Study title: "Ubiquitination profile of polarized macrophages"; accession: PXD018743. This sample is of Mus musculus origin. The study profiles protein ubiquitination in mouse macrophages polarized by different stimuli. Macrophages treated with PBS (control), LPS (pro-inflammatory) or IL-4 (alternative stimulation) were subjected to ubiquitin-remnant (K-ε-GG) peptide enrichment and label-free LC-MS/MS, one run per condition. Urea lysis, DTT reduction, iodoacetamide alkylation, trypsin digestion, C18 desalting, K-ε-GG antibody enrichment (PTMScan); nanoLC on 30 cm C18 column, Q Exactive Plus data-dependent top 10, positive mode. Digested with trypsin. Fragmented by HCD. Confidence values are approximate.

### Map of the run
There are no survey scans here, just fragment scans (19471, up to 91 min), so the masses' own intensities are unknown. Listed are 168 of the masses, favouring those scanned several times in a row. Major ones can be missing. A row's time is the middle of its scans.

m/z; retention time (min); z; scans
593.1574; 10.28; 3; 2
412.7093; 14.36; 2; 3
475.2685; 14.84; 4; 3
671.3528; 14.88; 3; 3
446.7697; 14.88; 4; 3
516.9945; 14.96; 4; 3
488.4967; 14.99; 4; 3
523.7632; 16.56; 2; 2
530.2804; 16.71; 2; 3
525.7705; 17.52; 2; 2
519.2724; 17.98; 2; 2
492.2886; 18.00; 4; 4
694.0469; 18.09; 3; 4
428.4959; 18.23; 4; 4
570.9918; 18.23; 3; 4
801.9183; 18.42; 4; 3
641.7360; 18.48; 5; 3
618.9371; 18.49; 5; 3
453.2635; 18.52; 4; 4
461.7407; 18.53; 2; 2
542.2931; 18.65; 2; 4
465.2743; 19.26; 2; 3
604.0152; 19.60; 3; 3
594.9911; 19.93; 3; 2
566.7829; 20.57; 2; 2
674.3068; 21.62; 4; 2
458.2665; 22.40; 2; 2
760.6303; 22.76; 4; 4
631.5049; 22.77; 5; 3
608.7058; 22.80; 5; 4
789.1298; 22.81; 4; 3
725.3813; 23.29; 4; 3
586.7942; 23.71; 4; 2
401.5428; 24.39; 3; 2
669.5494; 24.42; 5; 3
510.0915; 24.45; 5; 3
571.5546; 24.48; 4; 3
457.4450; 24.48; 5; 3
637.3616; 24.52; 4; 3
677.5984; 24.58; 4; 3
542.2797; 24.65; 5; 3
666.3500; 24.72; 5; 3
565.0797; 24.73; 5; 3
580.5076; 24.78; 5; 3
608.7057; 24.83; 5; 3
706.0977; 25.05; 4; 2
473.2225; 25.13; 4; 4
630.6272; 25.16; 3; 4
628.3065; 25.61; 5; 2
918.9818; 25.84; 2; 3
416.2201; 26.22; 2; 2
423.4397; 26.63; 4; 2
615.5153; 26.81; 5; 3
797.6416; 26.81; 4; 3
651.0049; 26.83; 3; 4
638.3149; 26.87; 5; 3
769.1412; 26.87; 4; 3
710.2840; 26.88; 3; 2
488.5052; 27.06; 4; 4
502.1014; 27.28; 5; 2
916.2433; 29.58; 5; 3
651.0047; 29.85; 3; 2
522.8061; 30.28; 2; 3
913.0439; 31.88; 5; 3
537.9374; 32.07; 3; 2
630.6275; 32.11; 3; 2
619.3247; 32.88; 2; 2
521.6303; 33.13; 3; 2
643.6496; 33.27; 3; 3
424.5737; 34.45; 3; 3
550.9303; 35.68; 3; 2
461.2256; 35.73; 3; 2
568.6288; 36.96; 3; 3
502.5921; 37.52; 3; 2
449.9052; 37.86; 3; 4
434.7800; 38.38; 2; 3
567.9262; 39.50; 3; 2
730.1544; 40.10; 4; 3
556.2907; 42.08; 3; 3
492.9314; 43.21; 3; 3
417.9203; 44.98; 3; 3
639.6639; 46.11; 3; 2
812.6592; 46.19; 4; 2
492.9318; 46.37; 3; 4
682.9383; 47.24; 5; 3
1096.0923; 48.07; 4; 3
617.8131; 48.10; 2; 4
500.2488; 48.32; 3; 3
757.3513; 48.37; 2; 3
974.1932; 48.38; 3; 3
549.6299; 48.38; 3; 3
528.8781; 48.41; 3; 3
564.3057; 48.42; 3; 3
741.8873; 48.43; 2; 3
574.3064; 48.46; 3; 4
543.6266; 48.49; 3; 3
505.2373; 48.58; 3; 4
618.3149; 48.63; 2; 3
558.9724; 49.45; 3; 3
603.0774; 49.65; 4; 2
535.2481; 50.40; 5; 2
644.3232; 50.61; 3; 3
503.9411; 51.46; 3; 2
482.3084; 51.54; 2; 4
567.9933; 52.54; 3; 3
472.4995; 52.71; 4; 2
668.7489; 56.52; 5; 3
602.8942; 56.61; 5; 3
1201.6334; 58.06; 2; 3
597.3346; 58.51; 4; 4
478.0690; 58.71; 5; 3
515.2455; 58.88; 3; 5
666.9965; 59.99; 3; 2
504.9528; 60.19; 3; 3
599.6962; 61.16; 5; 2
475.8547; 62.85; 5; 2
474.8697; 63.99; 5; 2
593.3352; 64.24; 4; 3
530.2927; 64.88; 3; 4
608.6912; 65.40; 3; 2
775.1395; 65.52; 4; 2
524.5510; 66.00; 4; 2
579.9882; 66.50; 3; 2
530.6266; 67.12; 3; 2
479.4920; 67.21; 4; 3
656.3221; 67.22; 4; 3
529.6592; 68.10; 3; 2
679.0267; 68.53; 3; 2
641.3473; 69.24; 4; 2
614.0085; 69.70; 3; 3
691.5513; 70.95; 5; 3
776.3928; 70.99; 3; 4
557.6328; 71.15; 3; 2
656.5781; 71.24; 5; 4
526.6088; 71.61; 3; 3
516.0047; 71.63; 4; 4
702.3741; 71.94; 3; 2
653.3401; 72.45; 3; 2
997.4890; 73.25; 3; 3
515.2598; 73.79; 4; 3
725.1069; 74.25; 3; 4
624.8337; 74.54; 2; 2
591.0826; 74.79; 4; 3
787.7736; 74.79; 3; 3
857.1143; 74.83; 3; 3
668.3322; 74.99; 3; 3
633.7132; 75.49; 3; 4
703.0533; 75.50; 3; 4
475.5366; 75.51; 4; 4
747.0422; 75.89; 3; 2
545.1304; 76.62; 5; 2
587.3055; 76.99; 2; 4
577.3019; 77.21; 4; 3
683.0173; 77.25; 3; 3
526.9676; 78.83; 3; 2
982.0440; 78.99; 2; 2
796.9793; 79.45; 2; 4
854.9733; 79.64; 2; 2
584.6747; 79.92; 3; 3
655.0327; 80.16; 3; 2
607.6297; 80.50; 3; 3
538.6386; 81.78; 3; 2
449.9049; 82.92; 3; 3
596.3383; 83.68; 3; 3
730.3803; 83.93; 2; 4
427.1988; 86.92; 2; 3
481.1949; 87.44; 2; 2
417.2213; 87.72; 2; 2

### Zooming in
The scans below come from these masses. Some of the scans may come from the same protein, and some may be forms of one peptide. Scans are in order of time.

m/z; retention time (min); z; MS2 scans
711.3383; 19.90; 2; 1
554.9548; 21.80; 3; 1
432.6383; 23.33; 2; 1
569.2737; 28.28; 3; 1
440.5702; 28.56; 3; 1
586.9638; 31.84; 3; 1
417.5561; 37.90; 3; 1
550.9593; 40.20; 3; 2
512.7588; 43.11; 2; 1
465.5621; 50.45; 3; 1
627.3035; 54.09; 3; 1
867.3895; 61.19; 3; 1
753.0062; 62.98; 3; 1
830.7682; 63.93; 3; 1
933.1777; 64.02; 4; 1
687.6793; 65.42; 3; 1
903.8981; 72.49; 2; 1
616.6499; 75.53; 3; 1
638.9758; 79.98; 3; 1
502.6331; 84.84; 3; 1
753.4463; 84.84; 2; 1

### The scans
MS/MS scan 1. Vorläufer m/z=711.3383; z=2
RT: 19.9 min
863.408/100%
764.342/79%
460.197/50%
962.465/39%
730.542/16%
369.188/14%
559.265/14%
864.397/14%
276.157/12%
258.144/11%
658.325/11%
Interpretation: GC[+57.0215]K[+114.0429]VVGTAGSDEK
Confidence: 90%
Fragment ions: 258.144 (y2-18); 276.157 (y2); 460.197 (b3); 559.265 (b4); 764.342 (y8); 863.408 (y9)

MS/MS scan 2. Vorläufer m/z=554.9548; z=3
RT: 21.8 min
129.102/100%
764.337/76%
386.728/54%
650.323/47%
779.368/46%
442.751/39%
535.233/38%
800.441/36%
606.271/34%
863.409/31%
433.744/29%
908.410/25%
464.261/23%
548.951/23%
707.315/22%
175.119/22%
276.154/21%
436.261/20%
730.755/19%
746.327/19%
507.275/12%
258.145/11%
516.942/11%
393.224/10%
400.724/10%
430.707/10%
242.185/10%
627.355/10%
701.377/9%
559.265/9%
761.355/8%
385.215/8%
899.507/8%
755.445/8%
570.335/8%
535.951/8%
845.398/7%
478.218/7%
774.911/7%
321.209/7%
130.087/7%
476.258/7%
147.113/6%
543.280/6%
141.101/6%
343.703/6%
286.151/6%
Against scan 1, the neutral mass is about 241.18 Da heavier. Shared peaks include scan 1's y2, y8 and y9. Moved by the same mass: scan 1's b3 to 701.377 (b5 here), b4 to 800.441 (b6 here).
Interpretation: LKGC[+57.0215]K[+114.0429]VVGTAGSDEK
Confidence: 95%
Fragment ions: 129.102 (y1-18); 130.087 (y1-17); 141.101 (b3-18^2); 147.113 (y1); 242.185 (b2); 258.145 (y2-18); 276.154 (y2); 400.724 (b6^2); 478.218 (y4); 535.233 (y5); 548.951 (precursor-18^3); 559.265 (internal GC[+57.0215]K[+114.0429]V); 606.271 (y6); 701.377 (b5); 707.315 (y7); 746.327 (y8-18); 764.337 (y8); 800.441 (b6); 845.398 (y9-18); 863.409 (y9); 899.507 (b7)

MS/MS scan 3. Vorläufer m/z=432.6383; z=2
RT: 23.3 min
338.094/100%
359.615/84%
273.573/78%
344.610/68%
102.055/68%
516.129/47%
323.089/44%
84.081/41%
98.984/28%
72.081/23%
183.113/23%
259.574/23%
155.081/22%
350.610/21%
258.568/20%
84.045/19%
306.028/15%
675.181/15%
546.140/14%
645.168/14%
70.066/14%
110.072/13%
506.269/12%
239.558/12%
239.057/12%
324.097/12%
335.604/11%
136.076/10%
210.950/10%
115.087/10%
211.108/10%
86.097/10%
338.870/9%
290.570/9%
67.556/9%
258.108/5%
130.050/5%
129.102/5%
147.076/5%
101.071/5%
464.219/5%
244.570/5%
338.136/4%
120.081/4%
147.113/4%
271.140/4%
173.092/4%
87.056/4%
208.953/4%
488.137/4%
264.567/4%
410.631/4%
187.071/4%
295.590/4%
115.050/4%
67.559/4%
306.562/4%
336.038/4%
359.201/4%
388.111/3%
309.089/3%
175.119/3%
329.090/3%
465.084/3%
Interpretation: no peptide assigned

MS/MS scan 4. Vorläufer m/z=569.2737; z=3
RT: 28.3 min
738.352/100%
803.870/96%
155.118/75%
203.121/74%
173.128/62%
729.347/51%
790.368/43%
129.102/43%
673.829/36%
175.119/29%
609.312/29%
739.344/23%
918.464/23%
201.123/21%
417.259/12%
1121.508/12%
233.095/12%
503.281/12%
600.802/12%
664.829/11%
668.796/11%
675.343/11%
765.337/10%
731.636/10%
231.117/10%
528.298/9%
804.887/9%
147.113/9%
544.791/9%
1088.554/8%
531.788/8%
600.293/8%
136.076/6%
Interpretation: VMEEEGLKDEEK[+114.0429]R
Confidence: 99%
Fragment ions: 175.119 (y1); 203.121 (a2); 231.117 (b2); 417.259 (y2); 528.298 (y3-18); 544.791 (y8^2); 600.802 (y9-17^2); 609.312 (y9^2); 664.829 (y10-18^2); 673.829 (y10^2); 675.343 (y4); 729.347 (y11-18^2); 738.352 (y11^2); 790.368 (y5); 803.870 (y12^2); 918.464 (y6); 1088.554 (y8)

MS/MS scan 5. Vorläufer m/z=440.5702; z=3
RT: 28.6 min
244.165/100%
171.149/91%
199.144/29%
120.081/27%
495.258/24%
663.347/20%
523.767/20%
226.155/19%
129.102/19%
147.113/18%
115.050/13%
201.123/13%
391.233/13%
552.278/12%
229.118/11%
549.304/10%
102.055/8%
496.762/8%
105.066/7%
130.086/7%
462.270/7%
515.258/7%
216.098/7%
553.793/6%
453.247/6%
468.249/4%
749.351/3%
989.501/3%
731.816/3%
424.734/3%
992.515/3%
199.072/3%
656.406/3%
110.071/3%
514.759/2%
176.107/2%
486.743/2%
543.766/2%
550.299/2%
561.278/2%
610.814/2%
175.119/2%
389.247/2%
Interpretation: VVESK[+114.0429]NSAFPK
Confidence: 99%
Fragment ions: 102.055 (immonium E); 120.081 (immonium F); 129.102 (y1-18); 130.086 (y1-17); 147.113 (y1); 171.149 (a2); 199.144 (b2); 201.123 (internal VE-28); 226.155 (y2-18); 229.118 (internal VE); 244.165 (y2); 391.233 (y3); 453.247 (y7^2); 462.270 (y4); 496.762 (y8^2); 515.258 (internal K[+114.0429]NSA); 549.304 (y5); 552.278 (y9-18^2); 561.278 (y9^2); 610.814 (y10^2); 663.347 (y6); 992.515 (y8)

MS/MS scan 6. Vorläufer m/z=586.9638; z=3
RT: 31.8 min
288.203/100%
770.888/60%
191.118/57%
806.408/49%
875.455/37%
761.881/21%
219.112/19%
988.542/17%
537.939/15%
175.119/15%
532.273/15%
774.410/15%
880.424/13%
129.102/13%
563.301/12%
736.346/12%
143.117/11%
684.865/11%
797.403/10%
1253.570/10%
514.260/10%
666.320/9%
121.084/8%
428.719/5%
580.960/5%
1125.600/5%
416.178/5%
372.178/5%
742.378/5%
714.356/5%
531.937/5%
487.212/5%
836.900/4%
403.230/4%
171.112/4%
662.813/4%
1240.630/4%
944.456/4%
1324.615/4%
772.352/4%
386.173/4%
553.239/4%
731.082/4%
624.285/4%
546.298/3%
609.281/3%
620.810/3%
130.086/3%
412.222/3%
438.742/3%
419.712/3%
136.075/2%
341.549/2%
Interpretation: FAGDKDHLTK[+114.0429]EDLR
Confidence: 99%
Fragment ions: 175.119 (y1); 191.118 (a2); 219.112 (b2); 288.203 (y2); 386.173 (b7^2); 403.230 (y3); 416.178 (internal GDKD); 487.212 (internal K[+114.0429]ED); 514.260 (y4-18); 532.273 (y4); 537.939 (y13^3); 563.301 (y8^2); 580.960 (precursor-18^3); 684.865 (y10^2); 736.346 (b12^2); 742.378 (y11^2); 761.881 (y12-18^2); 770.888 (y12^2); 774.410 (y5); 797.403 (y13-18^2); 806.408 (y13^2); 875.455 (y6); 988.542 (y7); 1125.600 (y8); 1240.630 (y9)

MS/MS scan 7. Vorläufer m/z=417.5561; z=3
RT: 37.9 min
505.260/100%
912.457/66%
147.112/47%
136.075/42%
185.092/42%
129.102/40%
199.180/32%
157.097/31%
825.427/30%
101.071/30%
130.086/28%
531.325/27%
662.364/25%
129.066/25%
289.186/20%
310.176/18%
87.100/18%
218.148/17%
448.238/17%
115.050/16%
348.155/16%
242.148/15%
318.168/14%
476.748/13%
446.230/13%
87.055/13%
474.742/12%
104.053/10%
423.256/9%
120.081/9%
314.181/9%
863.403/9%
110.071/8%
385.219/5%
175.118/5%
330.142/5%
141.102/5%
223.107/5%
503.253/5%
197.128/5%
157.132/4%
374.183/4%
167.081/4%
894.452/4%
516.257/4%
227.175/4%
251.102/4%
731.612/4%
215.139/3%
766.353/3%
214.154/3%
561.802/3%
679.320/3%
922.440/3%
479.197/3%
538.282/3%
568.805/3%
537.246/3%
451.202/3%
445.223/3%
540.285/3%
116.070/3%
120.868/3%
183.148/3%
Interpretation: GAIPSYMK[+114.0429]AAK
Confidence: 99%
Fragment ions: 101.071 (a2); 104.053 (immonium M); 129.066 (b2); 129.102 (y1-18); 130.086 (y1-17); 136.075 (immonium Y); 147.112 (y1); 157.097 (internal PS-28); 167.081 (internal PS-18); 185.092 (internal PS); 214.154 (a3); 218.148 (y2); 223.107 (internal SY-28); 242.148 (b3); 251.102 (internal SY); 289.186 (y3); 314.181 (internal K[+114.0429]A); 330.142 (internal PSY-18); 348.155 (internal PSY); 374.183 (internal MK[+114.0429]); 385.219 (internal K[+114.0429]AA); 445.223 (internal MK[+114.0429]A); 479.197 (internal PSYM); 505.260 (y8^2); 516.257 (internal MK[+114.0429]AA); 531.325 (y4); 537.246 (internal YMK[+114.0429]); 561.802 (y9^2); 662.364 (y5); 825.427 (y6); 894.452 (y7-18); 912.457 (y7)

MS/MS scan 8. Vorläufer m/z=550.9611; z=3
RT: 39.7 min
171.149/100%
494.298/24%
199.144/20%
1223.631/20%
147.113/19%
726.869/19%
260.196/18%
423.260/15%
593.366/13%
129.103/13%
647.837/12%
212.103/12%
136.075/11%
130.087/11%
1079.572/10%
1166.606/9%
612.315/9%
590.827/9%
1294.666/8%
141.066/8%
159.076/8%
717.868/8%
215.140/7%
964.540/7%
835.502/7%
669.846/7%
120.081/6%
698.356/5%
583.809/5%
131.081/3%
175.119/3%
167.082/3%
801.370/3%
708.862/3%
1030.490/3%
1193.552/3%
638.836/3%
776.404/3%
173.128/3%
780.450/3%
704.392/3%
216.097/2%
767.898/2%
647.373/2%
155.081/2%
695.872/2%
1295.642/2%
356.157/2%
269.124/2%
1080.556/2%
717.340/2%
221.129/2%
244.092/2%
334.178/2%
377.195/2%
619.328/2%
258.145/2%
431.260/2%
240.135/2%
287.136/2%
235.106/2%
Interpretation: VVGTAGSDEK[+114.0429]VAYLK
Confidence: 99%
Fragment ions: 129.103 (y1-18); 130.087 (y1-17); 131.081 (internal GT-28); 136.075 (immonium Y); 141.066 (internal GT-18); 147.113 (y1); 159.076 (internal GT); 171.149 (a2); 199.144 (b2); 216.097 (internal AGS); 235.106 (internal AY); 240.135 (internal VGT-18); 258.145 (internal VGT); 260.196 (y2); 287.136 (internal GTAG); 334.178 (internal VAY); 423.260 (y3); 494.298 (y4); 583.809 (y9^2); 593.366 (y5); 612.315 (y10^2); 638.836 (y11-18^2); 647.837 (y11^2); 698.356 (y12^2); 717.868 (y13-18^2); 726.869 (y13^2); 767.898 (y14-17^2); 776.404 (y14^2); 835.502 (y6); 964.540 (y7); 1079.572 (y8); 1166.606 (y9); 1223.631 (y10); 1294.666 (y11)

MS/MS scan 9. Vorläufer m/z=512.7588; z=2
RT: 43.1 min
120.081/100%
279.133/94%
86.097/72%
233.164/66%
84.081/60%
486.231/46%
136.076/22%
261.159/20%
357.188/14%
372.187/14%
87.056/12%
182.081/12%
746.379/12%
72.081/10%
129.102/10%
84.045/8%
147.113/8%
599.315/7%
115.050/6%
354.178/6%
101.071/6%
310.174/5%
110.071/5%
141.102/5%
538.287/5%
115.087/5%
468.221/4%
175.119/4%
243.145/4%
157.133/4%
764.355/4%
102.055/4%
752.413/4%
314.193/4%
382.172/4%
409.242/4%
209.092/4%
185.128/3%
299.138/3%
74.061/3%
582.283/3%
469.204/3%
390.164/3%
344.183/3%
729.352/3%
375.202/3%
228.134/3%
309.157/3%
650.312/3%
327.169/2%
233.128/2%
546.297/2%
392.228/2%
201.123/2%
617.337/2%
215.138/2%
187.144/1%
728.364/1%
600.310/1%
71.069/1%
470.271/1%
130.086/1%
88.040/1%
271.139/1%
Interpretation: FLNK[+114.0429]EPY
Confidence: 99%
Fragment ions: 84.045 (immonium E-18); 86.097 (immonium L/I); 87.056 (immonium N); 102.055 (immonium E); 120.081 (immonium F); 136.076 (immonium Y); 182.081 (y1); 228.134 (internal LN); 233.164 (a2); 261.159 (b2); 279.133 (y2); 354.178 (internal K[+114.0429]E-18); 357.188 (b3-18); 372.187 (internal K[+114.0429]E); 375.202 (b3); 390.164 (y3-18); 468.221 (internal NK[+114.0429]E-18); 470.271 (internal LNK[+114.0429]); 486.231 (internal NK[+114.0429]E); 599.315 (internal LNK[+114.0429]E); 600.310 (b4-17); 617.337 (b4); 650.312 (y4); 728.364 (b5-18); 729.352 (b5-17); 746.379 (b5); 764.355 (y5)

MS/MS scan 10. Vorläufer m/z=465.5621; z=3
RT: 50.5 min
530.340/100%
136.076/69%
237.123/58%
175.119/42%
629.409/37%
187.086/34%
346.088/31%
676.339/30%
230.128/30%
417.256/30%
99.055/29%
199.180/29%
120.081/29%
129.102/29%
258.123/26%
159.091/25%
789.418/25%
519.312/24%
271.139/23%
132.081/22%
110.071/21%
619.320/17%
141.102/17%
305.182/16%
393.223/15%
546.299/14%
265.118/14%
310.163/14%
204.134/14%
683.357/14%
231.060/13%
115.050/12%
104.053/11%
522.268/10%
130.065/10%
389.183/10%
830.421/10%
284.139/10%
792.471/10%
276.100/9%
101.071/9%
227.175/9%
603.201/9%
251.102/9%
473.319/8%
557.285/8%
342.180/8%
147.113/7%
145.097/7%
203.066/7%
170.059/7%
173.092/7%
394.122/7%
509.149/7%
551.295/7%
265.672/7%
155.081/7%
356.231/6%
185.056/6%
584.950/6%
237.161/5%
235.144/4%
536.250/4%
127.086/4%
Interpretation: AWDDDYVLK[+114.0429]R
Confidence: 99%
Fragment ions: 136.076 (immonium Y); 159.091 (immonium W); 175.119 (y1); 230.128 (a2); 258.123 (b2); 265.672 (y3^2); 346.088 (internal DDD); 394.122 (internal DDY); 417.256 (y2); 509.149 (internal DDDY); 530.340 (y3); 603.201 (b5); 629.409 (y4); 792.471 (y5)

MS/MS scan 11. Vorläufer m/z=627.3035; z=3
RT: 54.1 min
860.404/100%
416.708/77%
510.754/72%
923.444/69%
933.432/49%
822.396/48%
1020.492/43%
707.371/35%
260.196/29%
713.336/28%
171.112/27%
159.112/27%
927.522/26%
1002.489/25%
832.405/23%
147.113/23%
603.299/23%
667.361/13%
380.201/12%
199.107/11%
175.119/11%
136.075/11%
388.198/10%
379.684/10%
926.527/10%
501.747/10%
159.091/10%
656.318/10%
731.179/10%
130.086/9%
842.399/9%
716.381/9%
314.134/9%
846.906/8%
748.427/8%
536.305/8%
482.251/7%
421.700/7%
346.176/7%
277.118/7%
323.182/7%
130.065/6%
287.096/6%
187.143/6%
Interpretation: K[+114.0429]HFEGFPTDGNFELK
Confidence: 99%
Fragment ions: 130.086 (y1-17); 147.113 (y1); 171.112 (internal PT-28); 199.107 (internal PT); 260.196 (y2); 277.118 (internal FE); 287.096 (internal DGN); 314.134 (internal PTD); 346.176 (internal FPT); 380.201 (b2); 421.700 (b6-18^2); 501.747 (y9-18^2); 510.754 (y9^2); 536.305 (y4); 656.318 (b4); 707.371 (y6); 713.336 (b5); 822.396 (y7); 832.405 (a6); 842.399 (b6-18); 860.404 (b6); 923.444 (y8); 1002.489 (y9-18); 1020.492 (y9)

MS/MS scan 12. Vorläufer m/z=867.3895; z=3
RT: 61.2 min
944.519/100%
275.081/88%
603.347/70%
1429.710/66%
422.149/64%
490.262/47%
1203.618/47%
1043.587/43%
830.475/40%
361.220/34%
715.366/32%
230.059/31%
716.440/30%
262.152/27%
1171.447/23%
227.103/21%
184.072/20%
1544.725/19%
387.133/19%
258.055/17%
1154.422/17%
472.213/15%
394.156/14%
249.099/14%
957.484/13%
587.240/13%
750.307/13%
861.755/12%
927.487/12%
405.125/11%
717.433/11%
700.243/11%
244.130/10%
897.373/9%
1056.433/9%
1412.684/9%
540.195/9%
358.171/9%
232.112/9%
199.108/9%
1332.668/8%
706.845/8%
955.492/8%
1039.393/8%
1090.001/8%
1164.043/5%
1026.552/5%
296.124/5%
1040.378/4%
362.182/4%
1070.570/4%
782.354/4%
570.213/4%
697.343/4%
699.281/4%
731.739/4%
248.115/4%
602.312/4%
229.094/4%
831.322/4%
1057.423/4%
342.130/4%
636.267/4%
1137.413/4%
Interpretation: C[+57.0215]NFYDNK[+114.0429]DPEC[+57.0215]VNNLLEVSR
Confidence: 99%
Fragment ions: 199.108 (internal PE-28); 227.103 (internal PE); 229.094 (internal NN); 258.055 (b2-17); 262.152 (y2); 275.081 (b2); 342.130 (internal DPE); 358.171 (internal K[+114.0429]D); 361.220 (y3); 387.133 (internal PEC[+57.0215]); 394.156 (a3); 405.125 (b3-17); 422.149 (b3); 472.213 (internal DNK[+114.0429]); 490.262 (y4); 587.240 (internal DNK[+114.0429]D); 602.312 (y10^2); 603.347 (y5); 699.281 (b10^2); 700.243 (b5); 706.845 (y12-17^2); 715.366 (y12^2); 716.440 (y6); 830.475 (y7); 927.487 (y8-17); 944.519 (y8); 1026.552 (y9-17); 1039.393 (b7-17); 1043.587 (y9); 1056.433 (b7); 1090.001 (y17^2); 1154.422 (b8-17); 1171.447 (b8); 1203.618 (y10); 1332.668 (y11); 1412.684 (y12-17); 1429.710 (y12); 1544.725 (y13)

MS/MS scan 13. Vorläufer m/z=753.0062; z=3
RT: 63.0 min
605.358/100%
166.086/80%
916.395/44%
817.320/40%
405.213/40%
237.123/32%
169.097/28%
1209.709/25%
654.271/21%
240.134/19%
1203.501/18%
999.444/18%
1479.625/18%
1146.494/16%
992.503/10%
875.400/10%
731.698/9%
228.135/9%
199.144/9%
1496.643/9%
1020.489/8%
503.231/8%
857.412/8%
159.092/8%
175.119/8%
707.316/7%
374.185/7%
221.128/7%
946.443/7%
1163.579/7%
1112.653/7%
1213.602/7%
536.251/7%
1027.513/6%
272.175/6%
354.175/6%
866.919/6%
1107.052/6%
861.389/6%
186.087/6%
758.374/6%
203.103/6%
Interpretation: VQC[+57.0215]HEYVTEGFEK[+114.0429]MPAAF
Confidence: 99%
Fragment ions: 166.086 (y1); 169.097 (internal PA); 228.135 (b2); 237.123 (y2); 240.134 (internal PAA); 374.185 (internal K[+114.0429]M); 405.213 (y4); 503.231 (internal EK[+114.0429]M); 536.251 (y5); 654.271 (b5); 817.320 (b6); 861.389 (b13^2); 916.395 (b7); 999.444 (b8-18); 1146.494 (b9); 1203.501 (b10); 1479.625 (b12)

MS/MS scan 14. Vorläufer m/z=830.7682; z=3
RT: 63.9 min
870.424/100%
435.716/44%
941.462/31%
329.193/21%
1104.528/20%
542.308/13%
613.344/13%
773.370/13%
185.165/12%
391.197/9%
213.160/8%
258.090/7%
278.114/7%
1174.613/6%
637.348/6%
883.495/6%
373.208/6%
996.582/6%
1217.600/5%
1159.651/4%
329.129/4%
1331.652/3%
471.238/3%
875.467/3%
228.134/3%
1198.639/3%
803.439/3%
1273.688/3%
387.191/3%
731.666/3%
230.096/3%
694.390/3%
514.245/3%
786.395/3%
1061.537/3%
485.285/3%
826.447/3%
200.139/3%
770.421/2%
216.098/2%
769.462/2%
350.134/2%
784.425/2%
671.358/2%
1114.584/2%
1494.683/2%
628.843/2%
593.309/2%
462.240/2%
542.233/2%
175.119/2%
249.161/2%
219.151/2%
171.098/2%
Interpretation: IVGK[+114.0429]SGLNIYNLYAPC[+57.0215]AGGVPGR
Confidence: 99%
Fragment ions: 175.119 (y1); 185.165 (a2); 200.139 (internal LN-28); 213.160 (b2); 228.134 (internal LN); 230.096 (internal PC[+57.0215]-28); 258.090 (internal PC[+57.0215]); 278.114 (internal YN); 329.129 (internal APC[+57.0215]); 329.193 (y3); 387.191 (y8^2); 391.197 (internal NIY); 435.716 (y9^2); 471.238 (y10^2); 485.285 (y5); 542.308 (y6); 613.344 (y7); 628.843 (b11-17^2); 637.348 (b11^2); 769.462 (b7); 773.370 (y8); 870.424 (y9); 883.495 (b8); 941.462 (y10); 996.582 (b9); 1104.528 (y11); 1159.651 (b10); 1217.600 (y12); 1273.688 (b11); 1331.652 (y13)

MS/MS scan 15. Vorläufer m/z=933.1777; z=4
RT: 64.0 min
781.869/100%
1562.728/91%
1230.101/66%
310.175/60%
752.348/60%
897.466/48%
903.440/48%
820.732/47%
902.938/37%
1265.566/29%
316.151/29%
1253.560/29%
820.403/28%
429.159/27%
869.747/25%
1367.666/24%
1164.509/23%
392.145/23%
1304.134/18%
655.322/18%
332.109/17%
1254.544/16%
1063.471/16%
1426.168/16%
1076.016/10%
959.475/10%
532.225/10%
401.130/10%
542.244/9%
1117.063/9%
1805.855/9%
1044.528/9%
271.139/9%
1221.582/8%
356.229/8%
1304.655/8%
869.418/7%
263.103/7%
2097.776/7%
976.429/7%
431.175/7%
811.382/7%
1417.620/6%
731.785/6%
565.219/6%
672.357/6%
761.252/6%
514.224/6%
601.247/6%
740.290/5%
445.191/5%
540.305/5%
Interpretation: SIDDTSNFDEFPESDILK[+114.0429]PTVTTSSHPETDYK
Confidence: 90%
Fragment ions: 263.103 (internal FD); 310.175 (y2); 316.151 (b3); 332.109 (internal DDT); 356.229 (internal LK[+114.0429]); 392.145 (internal FDE); 429.159 (internal PESD); 431.175 (b4); 445.191 (internal IDDT); 514.224 (b5-18); 532.225 (b5); 542.244 (internal PESDI); 601.247 (b6-18); 752.348 (y6); 781.869 (y14^2); 820.403 (y21^3); 820.732 (y21^3 M+1); 869.418 (y22^3); 902.938 (y15^2); 903.440 (y15^2 M+1); 959.475 (y16^2); 976.429 (y8); 1063.471 (y9); 1117.063 (y19^2); 1164.509 (y10); 1221.582 (y21-17^2); 1230.101 (y21^2); 1265.566 (y11); 1562.728 (y14)

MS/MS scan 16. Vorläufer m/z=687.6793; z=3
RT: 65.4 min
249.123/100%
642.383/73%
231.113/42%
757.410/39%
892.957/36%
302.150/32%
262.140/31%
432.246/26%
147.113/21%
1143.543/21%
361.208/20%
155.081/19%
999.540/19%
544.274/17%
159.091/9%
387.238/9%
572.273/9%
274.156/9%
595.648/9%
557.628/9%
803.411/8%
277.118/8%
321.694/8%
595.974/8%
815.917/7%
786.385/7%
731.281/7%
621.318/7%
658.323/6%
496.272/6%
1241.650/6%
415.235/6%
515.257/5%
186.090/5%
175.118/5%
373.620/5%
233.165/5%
Interpretation: EFPGFLENQK[+114.0429]DPLAVDK
Confidence: 99%
Fragment ions: 147.113 (y1); 155.081 (internal PG); 249.123 (a2); 262.140 (y2); 277.118 (b2); 302.150 (internal FPG); 321.694 (y6^2); 361.208 (y3); 415.235 (internal PGFL); 432.246 (y4); 544.274 (internal PGFLE); 595.648 (y15^3); 642.383 (y6); 658.323 (internal PGFLEN); 757.410 (y7); 815.917 (y13^2); 892.957 (y15^2); 999.540 (y8); 1241.650 (y10)

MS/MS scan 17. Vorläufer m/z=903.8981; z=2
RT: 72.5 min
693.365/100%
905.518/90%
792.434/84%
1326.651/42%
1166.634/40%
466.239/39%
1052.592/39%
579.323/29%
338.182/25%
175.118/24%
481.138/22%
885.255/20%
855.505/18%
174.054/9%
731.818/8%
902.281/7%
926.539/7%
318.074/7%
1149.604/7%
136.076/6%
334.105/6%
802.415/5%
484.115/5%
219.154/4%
Interpretation: W[+31.9898]DM[+15.9949]C[+57.0215]NFLVNLQYR
Confidence: 90%
Fragment ions: 136.076 (immonium Y); 175.118 (y1); 334.105 (b2); 338.182 (y2); 466.239 (y3); 481.138 (b3); 579.323 (y4); 693.365 (y5); 792.434 (y6); 885.255 (b6-17); 902.281 (b6); 905.518 (y7); 1052.592 (y8); 1149.604 (y9-17); 1166.634 (y9); 1326.651 (y10)

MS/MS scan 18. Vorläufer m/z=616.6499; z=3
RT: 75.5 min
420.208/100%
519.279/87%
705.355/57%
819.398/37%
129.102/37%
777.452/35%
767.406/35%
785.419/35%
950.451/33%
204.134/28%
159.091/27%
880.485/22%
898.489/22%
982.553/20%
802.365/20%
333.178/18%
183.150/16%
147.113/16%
Interpretation: QK[+114.0429]ALTELMNWVSEGK
Confidence: 99%
Fragment ions: 129.102 (y1-18); 147.113 (y1); 159.091 (immonium W); 204.134 (y2); 333.178 (y3); 420.208 (y4); 519.279 (y5); 705.355 (y6); 767.406 (b6-18); 785.419 (b6); 802.365 (y7-17); 819.398 (y7); 880.485 (b7-18); 898.489 (b7); 950.451 (y8)

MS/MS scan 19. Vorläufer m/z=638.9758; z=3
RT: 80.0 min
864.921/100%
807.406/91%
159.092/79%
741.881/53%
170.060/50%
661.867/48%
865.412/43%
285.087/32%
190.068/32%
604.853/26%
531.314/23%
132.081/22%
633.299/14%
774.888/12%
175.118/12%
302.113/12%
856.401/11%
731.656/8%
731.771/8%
Interpretation: WDMC[+57.0215]NFLVNLQYRR
Confidence: 99%
Fragment ions: 159.092 (immonium W); 175.118 (y1); 302.113 (b2); 531.314 (y8^2); 604.853 (y9^2); 633.299 (precursor-17^3); 661.867 (y10^2); 741.881 (y11^2); 807.406 (y12^2); 856.401 (y13-17^2); 864.921 (y13^2)

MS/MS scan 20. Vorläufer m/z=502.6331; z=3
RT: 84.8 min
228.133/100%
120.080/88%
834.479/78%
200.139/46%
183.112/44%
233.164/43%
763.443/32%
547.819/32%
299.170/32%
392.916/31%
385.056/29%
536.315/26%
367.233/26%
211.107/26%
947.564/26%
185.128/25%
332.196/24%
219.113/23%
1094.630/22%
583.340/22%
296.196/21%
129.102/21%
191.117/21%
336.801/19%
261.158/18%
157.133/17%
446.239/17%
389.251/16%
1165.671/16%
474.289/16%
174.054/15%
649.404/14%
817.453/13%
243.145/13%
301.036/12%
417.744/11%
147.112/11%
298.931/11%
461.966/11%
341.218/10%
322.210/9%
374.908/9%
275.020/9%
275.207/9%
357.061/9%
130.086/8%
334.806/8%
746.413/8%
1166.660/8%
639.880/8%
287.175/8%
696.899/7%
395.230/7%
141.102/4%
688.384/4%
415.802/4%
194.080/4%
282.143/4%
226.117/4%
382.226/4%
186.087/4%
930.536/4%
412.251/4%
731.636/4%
Interpretation: LGGIAFVAIK[+114.0429]GAFK
Confidence: 60%
Not ruled out: LGGIAFVAIKGAFK[+114.0429] 40%
The site of the modification is ambiguous.
Fragment ions, assuming the first: 120.080 (immonium F); 129.102 (y1-18); 130.086 (y1-17); 147.112 (y1); 183.112 (y3^2); 200.139 (a3); 228.133 (b3); 299.170 (internal GGIA); 332.196 (internal IAF); 341.218 (b4); 412.251 (b5); 474.289 (y8^2); 547.819 (y9^2); 583.340 (y10^2); 639.880 (y11^2); 688.384 (y13-17^2); 696.899 (y13^2); 930.536 (y8-17); 947.564 (y8); 1094.630 (y9); 1165.671 (y10)

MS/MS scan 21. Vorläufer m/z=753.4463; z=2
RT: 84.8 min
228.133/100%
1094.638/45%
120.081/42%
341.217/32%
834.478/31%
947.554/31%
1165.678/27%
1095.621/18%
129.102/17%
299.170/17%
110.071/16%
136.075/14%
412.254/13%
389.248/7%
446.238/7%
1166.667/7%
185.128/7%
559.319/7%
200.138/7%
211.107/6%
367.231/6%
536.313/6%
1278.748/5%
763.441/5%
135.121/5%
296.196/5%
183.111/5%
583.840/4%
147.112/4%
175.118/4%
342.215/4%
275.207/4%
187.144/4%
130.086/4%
Interpretation: LGGIAFVAIK[+114.0429]GAFK
Confidence: 85%
Not ruled out: something unlisted 15%
Fragment ions: 120.081 (immonium F); 129.102 (y1-18); 130.086 (y1-17); 147.112 (y1); 185.128 (internal IA); 200.138 (a3); 228.133 (b3); 299.170 (internal GGIA); 341.217 (b4); 412.254 (b5); 559.319 (b6); 947.554 (y8); 1094.638 (y9); 1165.678 (y10); 1278.748 (y11)

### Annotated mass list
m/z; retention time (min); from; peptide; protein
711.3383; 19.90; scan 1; GC[+57.0215]K[+114.0429]VVGTAGSDEK; Ptgr1
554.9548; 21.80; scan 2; LKGC[+57.0215]K[+114.0429]VVGTAGSDEK; Ptgr1
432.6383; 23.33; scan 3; not assigned; -
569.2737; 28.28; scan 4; VMEEEGLKDEEK[+114.0429]R; Stk38
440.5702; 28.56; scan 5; VVESK[+114.0429]NSAFPK; Ptgr1
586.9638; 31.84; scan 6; FAGDKDHLTK[+114.0429]EDLR; S100a10
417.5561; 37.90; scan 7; GAIPSYMK[+114.0429]AAK; Stk38
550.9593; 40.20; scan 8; VVGTAGSDEK[+114.0429]VAYLK; Ptgr1
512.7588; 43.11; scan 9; FLNK[+114.0429]EPY; Ctsa
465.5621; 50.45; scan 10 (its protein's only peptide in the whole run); AWDDDYVLK[+114.0429]R; Hectd1 (rests on one peptide)
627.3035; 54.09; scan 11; K[+114.0429]HFEGFPTDGNFELK; Ptgr1
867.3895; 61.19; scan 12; C[+57.0215]NFYDNK[+114.0429]DPEC[+57.0215]VNNLLEVSR; Ctsa
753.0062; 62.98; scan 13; VQC[+57.0215]HEYVTEGFEK[+114.0429]MPAAF; Ptgr1
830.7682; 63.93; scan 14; IVGK[+114.0429]SGLNIYNLYAPC[+57.0215]AGGVPGR; Ctsa
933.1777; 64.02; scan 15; SIDDTSNFDEFPESDILK[+114.0429]PTVTTSSHPETDYK; Stk38
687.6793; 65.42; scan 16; EFPGFLENQK[+114.0429]DPLAVDK; S100a10
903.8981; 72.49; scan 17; W[+31.9898]DM[+15.9949]C[+57.0215]NFLVNLQYR; Ctsa
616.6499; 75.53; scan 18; QK[+114.0429]ALTELMNWVSEGK; Ptgr1
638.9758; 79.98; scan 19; WDMC[+57.0215]NFLVNLQYRR; Ctsa
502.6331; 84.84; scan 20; LGGIAFVAIK[+114.0429]GAFK (site uncertain); Marchf5
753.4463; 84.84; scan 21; LGGIAFVAIK[+114.0429]GAFK; Marchf5

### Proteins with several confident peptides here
- Scans 1, 2, 5, 8, 11, 13 and 18: 7 peptides of Prostaglandin reductase 1 (Ptgr1, Q91YR9). These scans cover residues 11-25, 71-81, 164-183 and 281-313 of its 329 residues.
- Scans 4, 7 and 15: 3 peptides of Serine/threonine-protein kinase 38 (Stk38, Q91VJ4). These scans cover residues 51-63, 403-434 and 455-465 of its 465 residues.
- Scans 6 and 16: 2 peptides of Protein S100-A10 (S100a10, P08207). These scans cover residues 19-32 and 38-54 of its 97 residues.
- Scans 9, 12, 14, 17 and 19: 5 peptides of Lysosomal protective protein (Ctsa, P16675). These scans cover residues 241-283, 353-366 and 468-474 of its 474 residues.